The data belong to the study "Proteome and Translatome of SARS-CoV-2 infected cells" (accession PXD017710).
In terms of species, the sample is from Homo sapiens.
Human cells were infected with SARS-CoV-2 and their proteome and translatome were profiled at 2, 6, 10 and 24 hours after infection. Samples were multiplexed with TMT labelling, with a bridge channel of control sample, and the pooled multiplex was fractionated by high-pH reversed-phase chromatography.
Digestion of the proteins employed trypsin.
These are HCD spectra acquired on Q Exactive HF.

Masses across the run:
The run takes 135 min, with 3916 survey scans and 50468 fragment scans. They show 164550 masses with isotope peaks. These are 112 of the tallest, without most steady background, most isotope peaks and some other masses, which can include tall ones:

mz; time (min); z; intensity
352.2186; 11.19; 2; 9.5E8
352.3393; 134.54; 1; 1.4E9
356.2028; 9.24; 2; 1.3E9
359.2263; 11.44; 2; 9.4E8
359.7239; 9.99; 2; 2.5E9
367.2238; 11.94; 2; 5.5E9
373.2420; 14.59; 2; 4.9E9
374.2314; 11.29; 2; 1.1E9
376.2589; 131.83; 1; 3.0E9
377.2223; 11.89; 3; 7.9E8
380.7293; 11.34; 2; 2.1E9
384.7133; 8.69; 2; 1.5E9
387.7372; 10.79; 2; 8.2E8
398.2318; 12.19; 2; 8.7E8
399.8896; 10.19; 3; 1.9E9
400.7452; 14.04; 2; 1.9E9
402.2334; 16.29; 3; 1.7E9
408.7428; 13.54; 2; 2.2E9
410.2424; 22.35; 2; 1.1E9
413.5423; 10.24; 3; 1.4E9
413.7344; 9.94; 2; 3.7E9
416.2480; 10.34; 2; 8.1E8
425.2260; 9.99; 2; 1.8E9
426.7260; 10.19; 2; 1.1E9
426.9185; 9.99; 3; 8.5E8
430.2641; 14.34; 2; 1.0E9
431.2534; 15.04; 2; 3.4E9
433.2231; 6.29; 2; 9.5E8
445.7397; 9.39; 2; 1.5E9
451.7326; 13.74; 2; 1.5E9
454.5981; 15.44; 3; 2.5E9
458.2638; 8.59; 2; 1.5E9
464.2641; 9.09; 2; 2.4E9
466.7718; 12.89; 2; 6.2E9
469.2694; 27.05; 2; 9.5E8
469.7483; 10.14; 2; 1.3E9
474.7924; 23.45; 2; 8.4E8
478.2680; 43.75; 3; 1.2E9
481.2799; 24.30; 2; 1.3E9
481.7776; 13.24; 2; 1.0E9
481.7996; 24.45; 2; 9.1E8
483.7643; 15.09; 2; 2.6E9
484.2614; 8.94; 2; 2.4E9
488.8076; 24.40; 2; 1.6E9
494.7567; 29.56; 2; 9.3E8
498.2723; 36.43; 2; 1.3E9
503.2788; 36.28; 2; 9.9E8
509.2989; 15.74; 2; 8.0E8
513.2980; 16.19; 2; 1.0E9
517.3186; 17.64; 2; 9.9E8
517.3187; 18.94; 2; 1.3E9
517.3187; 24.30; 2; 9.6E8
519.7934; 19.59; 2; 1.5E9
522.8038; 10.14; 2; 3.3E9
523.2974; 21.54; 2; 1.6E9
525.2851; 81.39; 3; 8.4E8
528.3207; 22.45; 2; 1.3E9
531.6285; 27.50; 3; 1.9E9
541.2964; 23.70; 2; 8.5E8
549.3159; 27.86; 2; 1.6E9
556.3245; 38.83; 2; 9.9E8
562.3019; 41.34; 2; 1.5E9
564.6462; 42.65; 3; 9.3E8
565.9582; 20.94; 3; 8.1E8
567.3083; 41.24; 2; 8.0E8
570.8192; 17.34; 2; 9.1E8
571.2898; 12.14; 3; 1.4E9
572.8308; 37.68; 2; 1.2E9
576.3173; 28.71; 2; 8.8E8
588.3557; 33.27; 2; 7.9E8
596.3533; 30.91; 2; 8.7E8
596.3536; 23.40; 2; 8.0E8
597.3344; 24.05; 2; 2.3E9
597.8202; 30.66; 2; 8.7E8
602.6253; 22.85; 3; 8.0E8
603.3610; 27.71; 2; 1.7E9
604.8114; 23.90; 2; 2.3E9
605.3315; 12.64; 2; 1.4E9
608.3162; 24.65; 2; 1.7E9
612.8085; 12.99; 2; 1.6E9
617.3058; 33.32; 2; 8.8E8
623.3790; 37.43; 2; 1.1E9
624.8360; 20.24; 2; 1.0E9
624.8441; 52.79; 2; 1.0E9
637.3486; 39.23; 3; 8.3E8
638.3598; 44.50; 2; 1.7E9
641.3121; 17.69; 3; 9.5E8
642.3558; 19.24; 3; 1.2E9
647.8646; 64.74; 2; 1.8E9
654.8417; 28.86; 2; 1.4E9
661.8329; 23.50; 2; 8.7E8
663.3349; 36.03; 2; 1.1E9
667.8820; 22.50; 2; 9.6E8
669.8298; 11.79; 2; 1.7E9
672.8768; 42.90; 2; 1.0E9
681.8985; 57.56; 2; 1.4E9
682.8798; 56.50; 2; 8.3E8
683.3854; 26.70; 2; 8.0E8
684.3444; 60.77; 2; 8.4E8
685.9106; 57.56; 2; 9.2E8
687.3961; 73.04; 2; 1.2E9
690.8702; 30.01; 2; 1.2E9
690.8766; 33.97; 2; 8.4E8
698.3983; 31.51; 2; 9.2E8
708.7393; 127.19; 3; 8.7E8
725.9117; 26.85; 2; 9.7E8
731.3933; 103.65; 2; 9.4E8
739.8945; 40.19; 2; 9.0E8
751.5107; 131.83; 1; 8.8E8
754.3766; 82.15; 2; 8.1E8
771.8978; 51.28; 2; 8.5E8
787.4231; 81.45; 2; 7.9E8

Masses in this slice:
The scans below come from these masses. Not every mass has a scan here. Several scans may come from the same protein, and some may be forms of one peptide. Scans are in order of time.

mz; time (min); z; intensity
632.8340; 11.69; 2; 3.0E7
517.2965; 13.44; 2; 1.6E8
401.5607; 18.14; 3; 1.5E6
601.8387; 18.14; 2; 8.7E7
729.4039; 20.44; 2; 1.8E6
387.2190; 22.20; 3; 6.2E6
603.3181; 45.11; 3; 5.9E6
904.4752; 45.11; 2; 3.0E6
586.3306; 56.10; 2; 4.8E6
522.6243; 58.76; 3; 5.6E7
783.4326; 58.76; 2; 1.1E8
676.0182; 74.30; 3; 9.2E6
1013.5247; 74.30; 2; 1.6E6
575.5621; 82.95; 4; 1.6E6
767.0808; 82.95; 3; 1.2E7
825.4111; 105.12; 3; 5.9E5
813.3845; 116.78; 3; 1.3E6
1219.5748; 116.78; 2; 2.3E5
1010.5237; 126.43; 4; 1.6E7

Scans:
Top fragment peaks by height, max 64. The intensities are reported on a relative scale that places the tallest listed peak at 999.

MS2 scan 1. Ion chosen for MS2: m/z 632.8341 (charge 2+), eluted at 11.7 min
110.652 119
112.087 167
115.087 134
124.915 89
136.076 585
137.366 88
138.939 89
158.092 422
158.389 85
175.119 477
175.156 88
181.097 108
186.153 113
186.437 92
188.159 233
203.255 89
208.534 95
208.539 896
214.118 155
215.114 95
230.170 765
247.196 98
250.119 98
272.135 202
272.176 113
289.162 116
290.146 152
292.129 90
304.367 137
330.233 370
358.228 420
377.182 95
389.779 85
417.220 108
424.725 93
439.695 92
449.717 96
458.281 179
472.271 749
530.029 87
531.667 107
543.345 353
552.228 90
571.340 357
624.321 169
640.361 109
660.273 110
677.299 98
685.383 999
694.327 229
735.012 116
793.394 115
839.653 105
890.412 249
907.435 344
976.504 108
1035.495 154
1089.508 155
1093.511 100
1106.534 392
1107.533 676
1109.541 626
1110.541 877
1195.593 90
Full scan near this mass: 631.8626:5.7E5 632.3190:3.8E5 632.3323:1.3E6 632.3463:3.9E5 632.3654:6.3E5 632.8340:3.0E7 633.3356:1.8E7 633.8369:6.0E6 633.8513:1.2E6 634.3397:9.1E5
ID: (+229.16)-QNVNYQGGR (very high, 99%)
Source protein: Ubiquitin-associated domain-containing protein 2 (UBAC2, Q8NBM4)
Assignments:
| m/z | ion |
|---|---|
| 112.087 | imm(R-17) |
| 136.076 | imm(Y) |
| 158.092 | y1-17 |
| 175.119 | y1 |
| 214.118 | internal NV |
| 215.114 | y2-17 |
| 230.170 | intact tag |
| 272.135 | y3-17 |
| 289.162 | y3 |
| 292.129 | internal YQ |
| 330.233 | a1 |
| 358.228 | b1 |
| 377.182 | internal VNY |
| 417.220 | y4 |
| 472.271 | b2 |
| 543.345 | a3 |
| 571.340 | b3 |
| 624.321 | p-17^2+ |
| 677.299 | y6-17 |
| 685.383 | b4 |
| 694.327 | y6 |
| 793.394 | y7 |
| 890.412 | y8-17 |
| 907.435 | y8 |
| 976.504 | b6 |

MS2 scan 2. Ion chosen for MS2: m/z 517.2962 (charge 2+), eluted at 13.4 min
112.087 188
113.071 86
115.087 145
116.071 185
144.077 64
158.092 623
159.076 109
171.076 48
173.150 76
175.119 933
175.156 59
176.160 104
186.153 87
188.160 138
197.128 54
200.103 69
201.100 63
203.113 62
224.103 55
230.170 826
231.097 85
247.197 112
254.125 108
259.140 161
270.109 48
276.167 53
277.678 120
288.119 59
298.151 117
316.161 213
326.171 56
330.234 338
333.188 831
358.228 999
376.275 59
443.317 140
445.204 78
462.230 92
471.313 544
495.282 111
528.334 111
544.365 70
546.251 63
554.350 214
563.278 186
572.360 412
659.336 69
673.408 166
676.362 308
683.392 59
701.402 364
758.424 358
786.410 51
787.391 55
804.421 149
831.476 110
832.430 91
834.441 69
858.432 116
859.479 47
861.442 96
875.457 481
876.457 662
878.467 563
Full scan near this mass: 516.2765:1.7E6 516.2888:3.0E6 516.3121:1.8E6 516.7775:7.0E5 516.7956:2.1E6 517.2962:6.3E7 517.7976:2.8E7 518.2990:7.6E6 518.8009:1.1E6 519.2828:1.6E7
ID: (+229.16)-QLTEGTR (very high, 99%)
Source protein: Myc box-dependent-interacting protein 1 (BIN1, O00499)
Assignments:
| m/z | ion |
|---|---|
| 112.087 | imm(R-17) |
| 158.092 | y1-17 |
| 159.076 | internal GT |
| 175.119 | y1 |
| 230.170 | intact tag |
| 231.097 | internal TE |
| 259.140 | y2-17 |
| 270.109 | internal TEG-18 |
| 276.167 | y2 |
| 288.119 | internal TEG |
| 316.161 | y3-17 |
| 330.234 | a1 |
| 333.188 | y3 |
| 358.228 | b1 |
| 443.317 | a2 |
| 445.204 | y4-17 |
| 462.230 | y4 |
| 471.313 | b2 |
| 544.365 | a3 |
| 546.251 | y5-17 |
| 554.350 | b3-18 |
| 563.278 | y5 |
| 572.360 | b3 |
| 659.336 | y6-17 |
| 673.408 | a4 |
| 676.362 | y6 |
| 683.392 | b4-18 |
| 701.402 | b4 |
| 758.424 | b5 |
| 831.476 | a6 |
| 859.479 | b6 |

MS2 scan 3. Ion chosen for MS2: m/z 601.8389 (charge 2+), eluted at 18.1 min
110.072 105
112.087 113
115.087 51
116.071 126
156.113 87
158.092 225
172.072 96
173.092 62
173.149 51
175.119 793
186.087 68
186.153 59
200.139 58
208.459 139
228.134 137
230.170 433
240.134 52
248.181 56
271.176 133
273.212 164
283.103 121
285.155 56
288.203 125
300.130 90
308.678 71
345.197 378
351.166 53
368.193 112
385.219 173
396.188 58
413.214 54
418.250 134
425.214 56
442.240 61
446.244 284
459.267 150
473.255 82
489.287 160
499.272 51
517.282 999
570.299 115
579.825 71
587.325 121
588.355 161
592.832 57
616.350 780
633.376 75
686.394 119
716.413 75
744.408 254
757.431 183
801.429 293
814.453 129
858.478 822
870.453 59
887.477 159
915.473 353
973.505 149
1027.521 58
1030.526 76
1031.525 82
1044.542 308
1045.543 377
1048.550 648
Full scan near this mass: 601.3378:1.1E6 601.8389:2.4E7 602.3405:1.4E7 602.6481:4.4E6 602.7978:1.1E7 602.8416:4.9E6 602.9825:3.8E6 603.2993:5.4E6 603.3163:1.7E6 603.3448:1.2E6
ID: (+229.16)-DTAVQGNIR (very high, 99%)
Source protein: Peflin (PEF1, Q9UBV8)
Assignments:
| m/z | ion |
|---|---|
| 112.087 | imm(R-17) |
| 158.092 | y1-17 |
| 172.072 | internal GN |
| 173.092 | internal TA |
| 175.119 | y1 |
| 186.087 | internal QG |
| 200.139 | internal VQ-28 |
| 228.134 | internal VQ |
| 230.170 | intact tag |
| 271.176 | y2-17 |
| 285.155 | internal VQG |
| 288.203 | y2 |
| 300.130 | internal QGN |
| 345.197 | b1 |
| 385.219 | y3-17 |
| 413.214 | internal QGNI |
| 418.250 | a2 |
| 442.240 | y4-17 |
| 446.244 | b2 |
| 459.267 | y4 |
| 489.287 | a3 |
| 499.272 | b3-18 |
| 517.282 | b3 |
| 570.299 | y5-17 |
| 587.325 | y5 |
| 588.355 | a4 |
| 592.832 | p-18^2+ |
| 616.350 | b4 |
| 686.394 | y6 |
| 716.413 | a5 |
| 744.408 | b5 |
| 757.431 | y7 |
| 801.429 | b6 |
| 858.478 | y8 |
| 887.477 | a7 |
| 915.473 | b7 |

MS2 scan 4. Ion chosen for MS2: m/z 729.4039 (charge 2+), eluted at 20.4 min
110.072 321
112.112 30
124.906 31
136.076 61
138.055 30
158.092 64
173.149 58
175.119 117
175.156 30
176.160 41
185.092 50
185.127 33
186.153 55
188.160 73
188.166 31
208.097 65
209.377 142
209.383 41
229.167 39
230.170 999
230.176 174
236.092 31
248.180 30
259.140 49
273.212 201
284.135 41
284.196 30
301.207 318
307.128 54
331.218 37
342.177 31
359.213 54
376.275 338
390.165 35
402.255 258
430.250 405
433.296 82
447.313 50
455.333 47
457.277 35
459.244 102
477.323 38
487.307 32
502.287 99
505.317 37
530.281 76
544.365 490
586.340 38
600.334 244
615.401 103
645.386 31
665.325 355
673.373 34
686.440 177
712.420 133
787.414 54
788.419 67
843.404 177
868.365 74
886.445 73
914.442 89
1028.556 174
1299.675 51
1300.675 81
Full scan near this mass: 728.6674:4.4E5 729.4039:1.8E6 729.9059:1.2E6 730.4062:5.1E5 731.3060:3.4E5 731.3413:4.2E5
ID: (+229.16)-AQ(+0.98)PSDNAPAK(+229.16) (very high, 99%)
Source protein: Myc box-dependent-interacting protein 1 (BIN1, O00499)
Assignments:
| m/z | ion |
|---|---|
| 230.170 | intact tag |
| 273.212 | a1 |
| 301.207 | b1 |
| 376.275 | y1 |
| 402.255 | a2 |
| 430.250 | b2 |
| 447.313 | y2 |
| 544.365 | y3 |
| 615.401 | y4 |
| 712.420 | y5-17 |
| 843.404 | b6 |
| 886.445 | a7 |
| 914.442 | b7 |
| 1028.556 | y8 |

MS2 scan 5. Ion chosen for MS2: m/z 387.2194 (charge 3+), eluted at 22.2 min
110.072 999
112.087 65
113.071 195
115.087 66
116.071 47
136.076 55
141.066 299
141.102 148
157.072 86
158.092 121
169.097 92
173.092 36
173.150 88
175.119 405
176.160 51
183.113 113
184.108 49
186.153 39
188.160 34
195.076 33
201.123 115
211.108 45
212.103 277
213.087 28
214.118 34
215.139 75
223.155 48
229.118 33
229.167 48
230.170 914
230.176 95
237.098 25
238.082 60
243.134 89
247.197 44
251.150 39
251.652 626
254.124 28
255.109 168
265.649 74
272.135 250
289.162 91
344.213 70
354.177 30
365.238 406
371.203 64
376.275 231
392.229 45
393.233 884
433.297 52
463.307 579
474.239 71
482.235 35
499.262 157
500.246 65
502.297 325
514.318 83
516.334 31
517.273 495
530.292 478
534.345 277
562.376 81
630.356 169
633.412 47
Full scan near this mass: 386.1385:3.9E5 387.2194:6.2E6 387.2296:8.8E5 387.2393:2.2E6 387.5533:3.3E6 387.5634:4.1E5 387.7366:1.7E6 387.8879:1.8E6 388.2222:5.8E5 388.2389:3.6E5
ID: (+229.16)-YHIEVNR (very high, 99%)
Source protein: 116 kDa U5 small nuclear ribonucleoprotein component (EFTUD2, Q15029)
Assignments:
| m/z | ion |
|---|---|
| 110.072 | imm(H) |
| 112.087 | imm(R-17) |
| 136.076 | imm(Y) |
| 158.092 | y1-17 |
| 175.119 | y1 |
| 201.123 | internal EV-28 |
| 211.108 | internal EV-18 |
| 214.118 | internal VN |
| 215.139 | internal IE-28 |
| 223.155 | internal HI-28 |
| 229.118 | internal EV |
| 230.170 | intact tag |
| 243.134 | internal IE |
| 251.150 | internal HI |
| 265.649 | b2^2+ |
| 272.135 | y2-17 |
| 289.162 | y2 |
| 365.238 | a1 |
| 371.203 | y3-17 |
| 393.233 | b1 |
| 499.262 | y4-18 |
| 500.246 | y4-17 |
| 502.297 | a2 |
| 517.273 | y4 |
| 530.292 | b2 |
| 630.356 | y5 |

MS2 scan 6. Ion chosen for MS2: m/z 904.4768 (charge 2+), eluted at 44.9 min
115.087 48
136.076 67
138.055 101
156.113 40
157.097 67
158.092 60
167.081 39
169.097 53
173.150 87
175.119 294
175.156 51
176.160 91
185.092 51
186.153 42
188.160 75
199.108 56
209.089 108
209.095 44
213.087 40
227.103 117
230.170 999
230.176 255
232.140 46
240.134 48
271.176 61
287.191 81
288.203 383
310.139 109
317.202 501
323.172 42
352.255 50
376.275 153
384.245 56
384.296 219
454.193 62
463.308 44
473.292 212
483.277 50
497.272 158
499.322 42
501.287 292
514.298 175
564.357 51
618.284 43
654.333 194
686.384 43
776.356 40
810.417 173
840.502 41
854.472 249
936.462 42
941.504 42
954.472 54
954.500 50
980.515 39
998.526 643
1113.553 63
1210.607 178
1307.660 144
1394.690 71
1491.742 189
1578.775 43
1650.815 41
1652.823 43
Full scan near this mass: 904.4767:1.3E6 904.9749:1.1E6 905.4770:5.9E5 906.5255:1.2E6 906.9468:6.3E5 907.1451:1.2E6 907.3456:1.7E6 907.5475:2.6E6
ID: (+229.16)-SPSPPDGSPAATPEIR (very high, 99%)
Source protein: Myc box-dependent-interacting protein 1 (BIN1, O00499)
Assignments:
| m/z | ion |
|---|---|
| 157.097 | internal PS-28 |
| 158.092 | y1-17 |
| 167.081 | internal PS-18 |
| 169.097 | internal PA |
| 175.119 | y1 |
| 185.092 | internal PS |
| 199.108 | internal TP |
| 213.087 | internal PD |
| 227.103 | internal PE |
| 230.170 | intact tag |
| 240.134 | internal PAA |
| 271.176 | y2-17 |
| 288.203 | y2 |
| 310.139 | internal PPD |
| 317.202 | b1 |
| 454.193 | internal PPDGS |
| 473.292 | a3 |
| 483.277 | b3-18 |
| 497.272 | y4-17 |
| 501.287 | b3 |
| 514.298 | y4 |
| 654.333 | y13^2+ |
| 686.384 | y6 |
| 810.417 | b6 |
| 854.472 | y8 |
| 936.462 | b8-18 |
| 941.504 | y9 |
| 954.472 | b8 |
| 980.515 | y10-18 |
| 998.526 | y10 |
| 1113.553 | y11 |
| 1210.607 | y12 |
| 1307.660 | y13 |
| 1394.690 | y14 |
| 1491.742 | y15 |

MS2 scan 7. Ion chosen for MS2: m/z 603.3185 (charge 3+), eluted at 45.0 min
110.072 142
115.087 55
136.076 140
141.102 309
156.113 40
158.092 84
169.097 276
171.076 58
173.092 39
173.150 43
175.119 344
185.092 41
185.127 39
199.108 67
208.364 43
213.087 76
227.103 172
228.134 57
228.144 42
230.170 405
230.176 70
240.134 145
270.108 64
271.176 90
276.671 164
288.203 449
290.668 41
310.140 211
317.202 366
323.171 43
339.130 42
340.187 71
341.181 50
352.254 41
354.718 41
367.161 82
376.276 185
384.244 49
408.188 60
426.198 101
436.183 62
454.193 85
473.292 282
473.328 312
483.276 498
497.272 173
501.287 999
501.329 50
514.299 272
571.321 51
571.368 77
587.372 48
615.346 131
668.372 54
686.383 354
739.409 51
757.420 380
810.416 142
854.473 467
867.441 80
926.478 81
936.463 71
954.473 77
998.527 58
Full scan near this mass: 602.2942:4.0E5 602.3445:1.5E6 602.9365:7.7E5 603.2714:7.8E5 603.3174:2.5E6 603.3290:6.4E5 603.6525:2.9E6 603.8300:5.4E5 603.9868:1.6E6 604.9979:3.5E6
The same neutral mass as scan 6, in a different charge state and at about the same time. Shared peaks include scan 6's b6, b8, y1, y2, y4, y6, y8 and y10.
ID: (+229.16)-SPSPPDGSPAATPEIR (very high, 99%)
Source protein: Myc box-dependent-interacting protein 1 (BIN1, O00499)
Assignments:
| m/z | ion |
|---|---|
| 141.102 | internal PA-28 |
| 158.092 | y1-17 |
| 169.097 | internal PA |
| 173.092 | internal AT |
| 175.119 | y1 |
| 185.092 | internal PS |
| 199.108 | internal TP |
| 213.087 | internal PD |
| 227.103 | internal PE |
| 230.170 | intact tag |
| 240.134 | internal PAA |
| 270.108 | internal PDG |
| 271.176 | y2-17 |
| 288.203 | y2 |
| 310.140 | internal PPD |
| 317.202 | b1 |
| 340.187 | internal PEI |
| 341.181 | internal PAAT |
| 367.161 | internal PPDG |
| 454.193 | internal PPDGS |
| 473.292 | a3 |
| 483.276 | b3-18 |
| 497.272 | y4-17 |
| 501.287 | b3 |
| 514.299 | y4 |
| 615.346 | y5 |
| 668.372 | y6-18 |
| 686.383 | y6 |
| 739.409 | y7-18 |
| 757.420 | y7 |
| 810.416 | b6 |
| 854.473 | y8 |
| 867.441 | b7 |
| 926.478 | a8 |
| 936.463 | b8-18 |
| 954.473 | b8 |
| 998.527 | y10 |

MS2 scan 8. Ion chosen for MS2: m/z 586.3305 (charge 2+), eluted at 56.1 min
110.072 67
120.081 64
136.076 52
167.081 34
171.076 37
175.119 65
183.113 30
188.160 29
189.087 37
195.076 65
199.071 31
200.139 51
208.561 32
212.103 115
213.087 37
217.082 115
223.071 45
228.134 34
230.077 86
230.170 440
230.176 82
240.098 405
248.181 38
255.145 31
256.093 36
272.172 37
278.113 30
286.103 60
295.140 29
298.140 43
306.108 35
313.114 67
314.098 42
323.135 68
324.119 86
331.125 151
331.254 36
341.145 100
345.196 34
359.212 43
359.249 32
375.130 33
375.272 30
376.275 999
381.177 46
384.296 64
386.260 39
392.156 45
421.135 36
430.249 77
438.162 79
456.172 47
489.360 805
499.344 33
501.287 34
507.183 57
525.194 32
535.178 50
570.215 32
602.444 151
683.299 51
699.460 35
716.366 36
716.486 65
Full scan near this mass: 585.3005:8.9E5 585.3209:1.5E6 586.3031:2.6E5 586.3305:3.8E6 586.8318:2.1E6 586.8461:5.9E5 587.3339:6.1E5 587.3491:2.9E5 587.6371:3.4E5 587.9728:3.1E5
ID: (+229.16)-DIEEAIPR (very low, 35%)
Source protein: Protein wntless homolog (WLS, Q5T9L3), if the peptide is right
Assignments:
| m/z | ion |
|---|---|
| 175.119 | y1 |
| 230.170 | intact tag |
| 255.145 | y2-17 |
| 272.172 | y2 |
| 345.196 | b1 |
| 716.366 | b4 |

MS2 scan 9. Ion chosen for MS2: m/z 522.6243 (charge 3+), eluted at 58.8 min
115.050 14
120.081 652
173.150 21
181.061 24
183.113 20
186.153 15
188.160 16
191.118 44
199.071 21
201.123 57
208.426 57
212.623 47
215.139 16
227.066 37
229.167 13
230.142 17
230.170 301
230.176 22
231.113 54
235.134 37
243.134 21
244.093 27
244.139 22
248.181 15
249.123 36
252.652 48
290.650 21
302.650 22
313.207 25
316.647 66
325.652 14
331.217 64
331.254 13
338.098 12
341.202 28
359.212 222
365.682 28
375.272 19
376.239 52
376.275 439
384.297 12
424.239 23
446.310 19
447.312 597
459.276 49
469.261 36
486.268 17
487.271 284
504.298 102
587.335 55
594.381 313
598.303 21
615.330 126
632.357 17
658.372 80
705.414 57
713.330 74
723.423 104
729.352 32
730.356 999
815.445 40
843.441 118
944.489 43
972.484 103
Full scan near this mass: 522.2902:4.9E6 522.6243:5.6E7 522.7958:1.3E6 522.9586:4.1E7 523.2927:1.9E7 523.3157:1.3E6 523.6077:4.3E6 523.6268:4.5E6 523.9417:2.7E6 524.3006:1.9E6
ID: (+229.16)-EQQDLEFAK(+229.16) (very high, 99%)
Source protein: 26S proteasome non-ATPase regulatory subunit 3 (PSMD3, O43242)
Assignments:
| m/z | ion |
|---|---|
| 120.081 | imm(F) |
| 215.139 | internal LE-28 |
| 230.170 | intact tag |
| 243.134 | internal LE |
| 244.093 | internal QD |
| 331.217 | a1 |
| 359.212 | b1 |
| 376.275 | y1 |
| 447.312 | y2 |
| 459.276 | a2 |
| 469.261 | b2-18 |
| 487.271 | b2 |
| 587.335 | a3 |
| 594.381 | y3 |
| 598.303 | b3-17 |
| 615.330 | b3 |
| 705.414 | y4-18 |
| 713.330 | b4-17 |
| 723.423 | y4 |
| 730.356 | b4 |
| 815.445 | a5 |
| 843.441 | b5 |
| 944.489 | a6 |
| 972.484 | b6 |

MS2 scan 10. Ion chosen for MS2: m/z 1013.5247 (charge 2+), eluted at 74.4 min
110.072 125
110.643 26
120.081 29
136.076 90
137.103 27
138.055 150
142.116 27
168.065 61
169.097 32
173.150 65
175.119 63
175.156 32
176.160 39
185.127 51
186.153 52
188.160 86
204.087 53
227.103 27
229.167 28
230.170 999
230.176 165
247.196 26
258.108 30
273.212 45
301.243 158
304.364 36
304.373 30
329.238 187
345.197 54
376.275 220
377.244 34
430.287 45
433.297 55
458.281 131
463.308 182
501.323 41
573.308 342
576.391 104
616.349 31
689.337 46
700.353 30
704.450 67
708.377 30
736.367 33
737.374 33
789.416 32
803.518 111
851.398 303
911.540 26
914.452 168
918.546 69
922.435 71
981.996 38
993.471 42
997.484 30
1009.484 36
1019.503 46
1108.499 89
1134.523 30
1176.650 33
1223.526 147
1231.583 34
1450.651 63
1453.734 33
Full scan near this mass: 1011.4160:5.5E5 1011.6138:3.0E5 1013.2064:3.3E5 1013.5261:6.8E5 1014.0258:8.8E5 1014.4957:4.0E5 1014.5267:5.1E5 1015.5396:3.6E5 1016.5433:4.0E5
ID: (+229.16)-VEDYDAADDVQLSK(+229.16) (very high, 99%)
Source protein: Basal cell adhesion molecule (BCAM, P50895)
Assignments:
| m/z | ion |
|---|---|
| 136.076 | imm(Y) |
| 230.170 | intact tag |
| 258.108 | internal DAA |
| 301.243 | a1 |
| 329.238 | b1 |
| 376.275 | y1 |
| 430.287 | a2 |
| 458.281 | b2 |
| 463.308 | y2 |
| 573.308 | b3 |
| 576.391 | y3 |
| 704.450 | y4 |
| 708.377 | a4 |
| 736.367 | b4 |
| 803.518 | y5 |
| 851.398 | b5 |
| 918.546 | y6 |
| 922.435 | b6 |
| 993.471 | b7 |
| 1108.499 | b8 |
| 1223.526 | b9 |
| 1450.651 | b11 |
| 1453.734 | y11 |

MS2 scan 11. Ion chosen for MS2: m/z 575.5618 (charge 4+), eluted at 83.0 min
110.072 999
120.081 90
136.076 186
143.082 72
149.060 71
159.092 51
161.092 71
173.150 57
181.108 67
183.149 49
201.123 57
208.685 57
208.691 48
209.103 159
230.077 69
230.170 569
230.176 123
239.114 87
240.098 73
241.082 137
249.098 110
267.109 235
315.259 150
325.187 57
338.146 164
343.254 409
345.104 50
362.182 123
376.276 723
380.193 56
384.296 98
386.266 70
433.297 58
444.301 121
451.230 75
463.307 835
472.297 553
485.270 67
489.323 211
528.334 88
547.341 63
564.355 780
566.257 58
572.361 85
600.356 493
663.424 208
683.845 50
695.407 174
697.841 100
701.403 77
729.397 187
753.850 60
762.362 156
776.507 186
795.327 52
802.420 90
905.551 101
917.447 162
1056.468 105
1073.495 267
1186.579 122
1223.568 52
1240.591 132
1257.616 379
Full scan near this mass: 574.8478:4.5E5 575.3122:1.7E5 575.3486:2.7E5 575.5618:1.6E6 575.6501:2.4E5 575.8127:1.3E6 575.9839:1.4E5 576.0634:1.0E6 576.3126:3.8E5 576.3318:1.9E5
ID: (+229.16)-LEQENDDLAHELVTSK(+229.16) (very high, 99%)
Source protein: Rab GTPase-activating protein 1 (RABGAP1, Q9Y3P9) (or a close relative)
Assignments:
| m/z | ion |
|---|---|
| 110.072 | imm(H) |
| 181.108 | internal AH-28 |
| 201.123 | internal VT |
| 209.103 | internal AH |
| 230.077 | internal ND |
| 230.170 | intact tag |
| 239.114 | internal HE-28 |
| 249.098 | internal HE-18 |
| 267.109 | internal HE |
| 315.259 | a1 |
| 338.146 | internal AHE |
| 343.254 | b1 |
| 345.104 | internal NDD |
| 362.182 | internal HEL-18 |
| 376.276 | y1 |
| 380.193 | internal HEL |
| 444.301 | a2 |
| 451.230 | internal LAHE |
| 463.307 | y2 |
| 472.297 | b2 |
| 564.355 | y3 |
| 572.361 | a3 |
| 600.356 | b3 |
| 663.424 | y4 |
| 697.841 | b10^2+ |
| 701.403 | a4 |
| 729.397 | b4 |
| 753.850 | b11-17^2+ |
| 762.362 | b11^2+ |
| 776.507 | y5 |
| 905.551 | y6 |
| 1056.468 | b7-17 |
| 1073.495 | b7 |
| 1186.579 | b8 |
| 1240.591 | b9-17 |
| 1257.616 | b9 |

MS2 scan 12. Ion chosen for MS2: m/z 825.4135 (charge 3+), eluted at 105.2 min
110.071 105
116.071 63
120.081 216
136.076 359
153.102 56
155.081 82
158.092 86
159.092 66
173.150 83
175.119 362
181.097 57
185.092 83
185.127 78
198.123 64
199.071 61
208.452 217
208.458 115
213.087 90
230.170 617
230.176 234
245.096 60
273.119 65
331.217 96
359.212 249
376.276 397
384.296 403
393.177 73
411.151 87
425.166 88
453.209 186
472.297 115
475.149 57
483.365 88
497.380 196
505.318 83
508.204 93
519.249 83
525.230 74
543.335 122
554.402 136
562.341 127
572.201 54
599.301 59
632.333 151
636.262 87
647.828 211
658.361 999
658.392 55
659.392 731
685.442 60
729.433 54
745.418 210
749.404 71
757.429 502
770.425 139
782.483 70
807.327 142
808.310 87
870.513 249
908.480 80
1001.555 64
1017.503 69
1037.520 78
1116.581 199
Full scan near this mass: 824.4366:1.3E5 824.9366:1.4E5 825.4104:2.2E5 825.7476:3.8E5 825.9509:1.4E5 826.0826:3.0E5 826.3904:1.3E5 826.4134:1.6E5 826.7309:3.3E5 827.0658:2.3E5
ID: (+229.16)-ELADVLMDPPM(+15.99)DDQPGEK(+229.16) (very high, 99%)
Source protein: Rab GTPase-activating protein 1 (RABGAP1, Q9Y3P9)
Assignments:
| m/z | ion |
|---|---|
| 230.170 | intact tag |
| 331.217 | a1 |
| 359.212 | b1 |
| 376.276 | y1 |
| 472.297 | b2 |
| 475.149 | internal PM(+15.99)DD |
| 505.318 | y2 |
| 543.335 | b3 |
| 562.341 | y3 |
| 572.201 | internal PPM(+15.99)DD |
| 658.361 | b4 |
| 659.392 | y4 |
| 729.433 | a5 |
| 757.429 | b5 |
| 770.425 | y5-17 |
| 870.513 | b6 |
| 1001.555 | b7 |
| 1017.503 | y7 |
| 1116.581 | b8 |

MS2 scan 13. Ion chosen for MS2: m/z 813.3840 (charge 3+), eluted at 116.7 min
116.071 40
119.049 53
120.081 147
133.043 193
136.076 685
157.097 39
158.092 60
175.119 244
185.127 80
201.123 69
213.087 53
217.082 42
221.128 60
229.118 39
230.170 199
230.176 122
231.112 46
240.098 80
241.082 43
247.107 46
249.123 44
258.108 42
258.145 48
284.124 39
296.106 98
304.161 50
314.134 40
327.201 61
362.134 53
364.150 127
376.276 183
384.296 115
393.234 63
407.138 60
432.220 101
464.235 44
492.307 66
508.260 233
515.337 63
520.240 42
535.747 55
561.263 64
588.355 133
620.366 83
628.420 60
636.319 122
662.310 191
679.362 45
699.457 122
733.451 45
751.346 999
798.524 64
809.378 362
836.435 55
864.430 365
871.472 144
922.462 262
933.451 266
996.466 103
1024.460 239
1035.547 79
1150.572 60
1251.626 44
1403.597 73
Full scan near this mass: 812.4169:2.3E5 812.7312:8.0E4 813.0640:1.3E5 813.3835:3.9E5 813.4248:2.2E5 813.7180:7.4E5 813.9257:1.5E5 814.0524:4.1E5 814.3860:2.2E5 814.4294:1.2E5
ID: (+229.16)-YDQDLC(+57.02)YTDILFTEQER (very high, 99%)
Source protein: 116 kDa U5 small nuclear ribonucleoprotein component (EFTUD2, Q15029)
Assignments:
| m/z | ion |
|---|---|
| 120.081 | imm(F) |
| 133.043 | imm(C(cam)) |
| 136.076 | imm(Y) |
| 158.092 | y1-17 |
| 175.119 | y1 |
| 201.123 | internal DL-28 |
| 217.082 | internal TD |
| 221.128 | internal FT-28 |
| 229.118 | internal DL |
| 230.170 | intact tag |
| 231.112 | internal FT-18 |
| 240.098 | internal EQ-18 |
| 249.123 | internal FT |
| 258.108 | internal EQ |
| 304.161 | y2 |
| 393.234 | b1 |
| 432.220 | y3 |
| 508.260 | b2 |
| 561.263 | y4 |
| 636.319 | b3 |
| 662.310 | y5 |
| 751.346 | b4 |
| 809.378 | y6 |
| 836.435 | a5 |
| 864.430 | b5 |
| 922.462 | y7 |
| 996.466 | a6 |
| 1024.460 | b6 |
| 1035.547 | y8 |
| 1150.572 | y9 |
| 1251.626 | y10 |
| 1403.597 | b9 |

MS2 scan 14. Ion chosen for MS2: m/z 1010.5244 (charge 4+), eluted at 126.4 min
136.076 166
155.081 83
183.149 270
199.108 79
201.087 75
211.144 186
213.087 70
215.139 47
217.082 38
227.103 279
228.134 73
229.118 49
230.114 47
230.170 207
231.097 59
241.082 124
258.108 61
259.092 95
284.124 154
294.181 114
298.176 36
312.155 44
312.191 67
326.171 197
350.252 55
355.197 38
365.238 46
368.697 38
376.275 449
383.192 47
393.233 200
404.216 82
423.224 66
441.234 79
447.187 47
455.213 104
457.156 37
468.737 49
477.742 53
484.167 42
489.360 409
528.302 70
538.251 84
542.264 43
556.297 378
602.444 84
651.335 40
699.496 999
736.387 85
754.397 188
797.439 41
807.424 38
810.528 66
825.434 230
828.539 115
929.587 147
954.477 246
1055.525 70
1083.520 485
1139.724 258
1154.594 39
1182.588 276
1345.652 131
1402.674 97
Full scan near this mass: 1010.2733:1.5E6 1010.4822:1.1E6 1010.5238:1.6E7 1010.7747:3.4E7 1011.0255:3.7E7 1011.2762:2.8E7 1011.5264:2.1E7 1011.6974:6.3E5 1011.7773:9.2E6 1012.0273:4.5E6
ID: (+229.16)-YYPTAEEVYGPEVETIVQEEDTQPLTEPIIK(+229.16) (very high, 99%)
Source protein: 116 kDa U5 small nuclear ribonucleoprotein component (EFTUD2, Q15029)
Assignments:
| m/z | ion |
|---|---|
| 136.076 | imm(Y) |
| 155.081 | internal GP |
| 183.149 | internal PL-28 |
| 199.108 | internal PT |
| 201.087 | internal AE |
| 211.144 | internal PL |
| 213.087 | internal ET-18 |
| 215.139 | internal TI |
| 217.082 | internal DT |
| 227.103 | internal PE |
| 228.134 | internal VQ |
| 229.118 | internal EV |
| 230.114 | internal TQ |
| 230.170 | intact tag |
| 231.097 | internal ET |
| 241.082 | internal EE-18 |
| 258.108 | internal QE |
| 259.092 | internal EE |
| 284.124 | internal GPE |
| 294.181 | internal PLT-18 |
| 312.191 | internal PLT |
| 326.171 | internal PEV |
| 350.252 | y4^2+ |
| 365.238 | a1 |
| 376.275 | y1 |
| 383.192 | internal GPEV |
| 393.233 | b1 |
| 441.234 | internal PLTE |
| 447.187 | internal YGPE |
| 455.213 | internal PEVE |
| 489.360 | y2 |
| 528.302 | a2 |
| 556.297 | b2 |
| 602.444 | y3 |
| 699.496 | y4 |
| 736.387 | b4-18 |
| 754.397 | b4 |
| 797.439 | a5 |
| 807.424 | b5-18 |
| 810.528 | y5-18 |
| 825.434 | b5 |
| 828.539 | y5 |
| 929.587 | y6 |
| 954.477 | b6 |
| 1055.525 | a7 |
| 1083.520 | b7 |
| 1139.724 | y8 |
| 1154.594 | a8 |
| 1182.588 | b8 |
| 1345.652 | b9 |
| 1402.674 | b10 |

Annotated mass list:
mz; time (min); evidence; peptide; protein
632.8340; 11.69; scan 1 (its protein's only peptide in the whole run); (+229.16)-QNVNYQGGR; UBAC2 (rests on one peptide)
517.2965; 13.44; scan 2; (+229.16)-QLTEGTR; BIN1
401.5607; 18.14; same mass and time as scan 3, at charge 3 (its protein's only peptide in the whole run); (+229.16)-DTAVQGNIR; PEF1 (rests on one peptide)
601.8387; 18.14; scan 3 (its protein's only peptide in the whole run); (+229.16)-DTAVQGNIR; PEF1 (rests on one peptide)
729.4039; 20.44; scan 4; (+229.16)-AQ(+0.98)PSDNAPAK(+229.16); BIN1
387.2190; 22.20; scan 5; (+229.16)-YHIEVNR; EFTUD2
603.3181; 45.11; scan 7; (+229.16)-SPSPPDGSPAATPEIR; BIN1
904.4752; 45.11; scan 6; (+229.16)-SPSPPDGSPAATPEIR; BIN1
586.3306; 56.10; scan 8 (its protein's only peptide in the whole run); (+229.16)-DIEEAIPR (only a guess); WLS, if the peptide is right (rests on one peptide)
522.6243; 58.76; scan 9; (+229.16)-EQQDLEFAK(+229.16); PSMD3
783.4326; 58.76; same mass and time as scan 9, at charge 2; (+229.16)-EQQDLEFAK(+229.16); PSMD3
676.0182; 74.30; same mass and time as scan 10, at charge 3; (+229.16)-VEDYDAADDVQLSK(+229.16); BCAM
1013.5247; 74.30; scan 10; (+229.16)-VEDYDAADDVQLSK(+229.16); BCAM
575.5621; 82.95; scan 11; (+229.16)-LEQENDDLAHELVTSK(+229.16); RABGAP1 (or a close relative)
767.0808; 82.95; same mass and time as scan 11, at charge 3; (+229.16)-LEQENDDLAHELVTSK(+229.16); RABGAP1 (or a close relative)
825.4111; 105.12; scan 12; (+229.16)-ELADVLMDPPM(+15.99)DDQPGEK(+229.16); RABGAP1
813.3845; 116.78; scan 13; (+229.16)-YDQDLC(+57.02)YTDILFTEQER; EFTUD2
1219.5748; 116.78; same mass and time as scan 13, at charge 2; (+229.16)-YDQDLC(+57.02)YTDILFTEQER; EFTUD2
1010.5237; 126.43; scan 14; (+229.16)-YYPTAEEVYGPEVETIVQEEDTQPLTEPIIK(+229.16); EFTUD2

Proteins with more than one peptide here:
- Scans 2, 4, 6 and 7: 3 peptides of Myc box-dependent-interacting protein 1 (BIN1, O00499). These scans cover residues 54-60, 283-292 and 296-311 of its 593 residues.
- Scans 5, 13 and 14: 3 peptides of 116 kDa U5 small nuclear ribonucleoprotein component (EFTUD2, Q15029). These scans cover residues 65-95, 161-177 and 537-543 of its 972 residues.
- Scans 11 and 12: 2 peptides of Rab GTPase-activating protein 1 (RABGAP1, Q9Y3P9). These scans cover residues 63-80 and 852-867 of its 1069 residues. 1 of the peptides could also come from a close relative.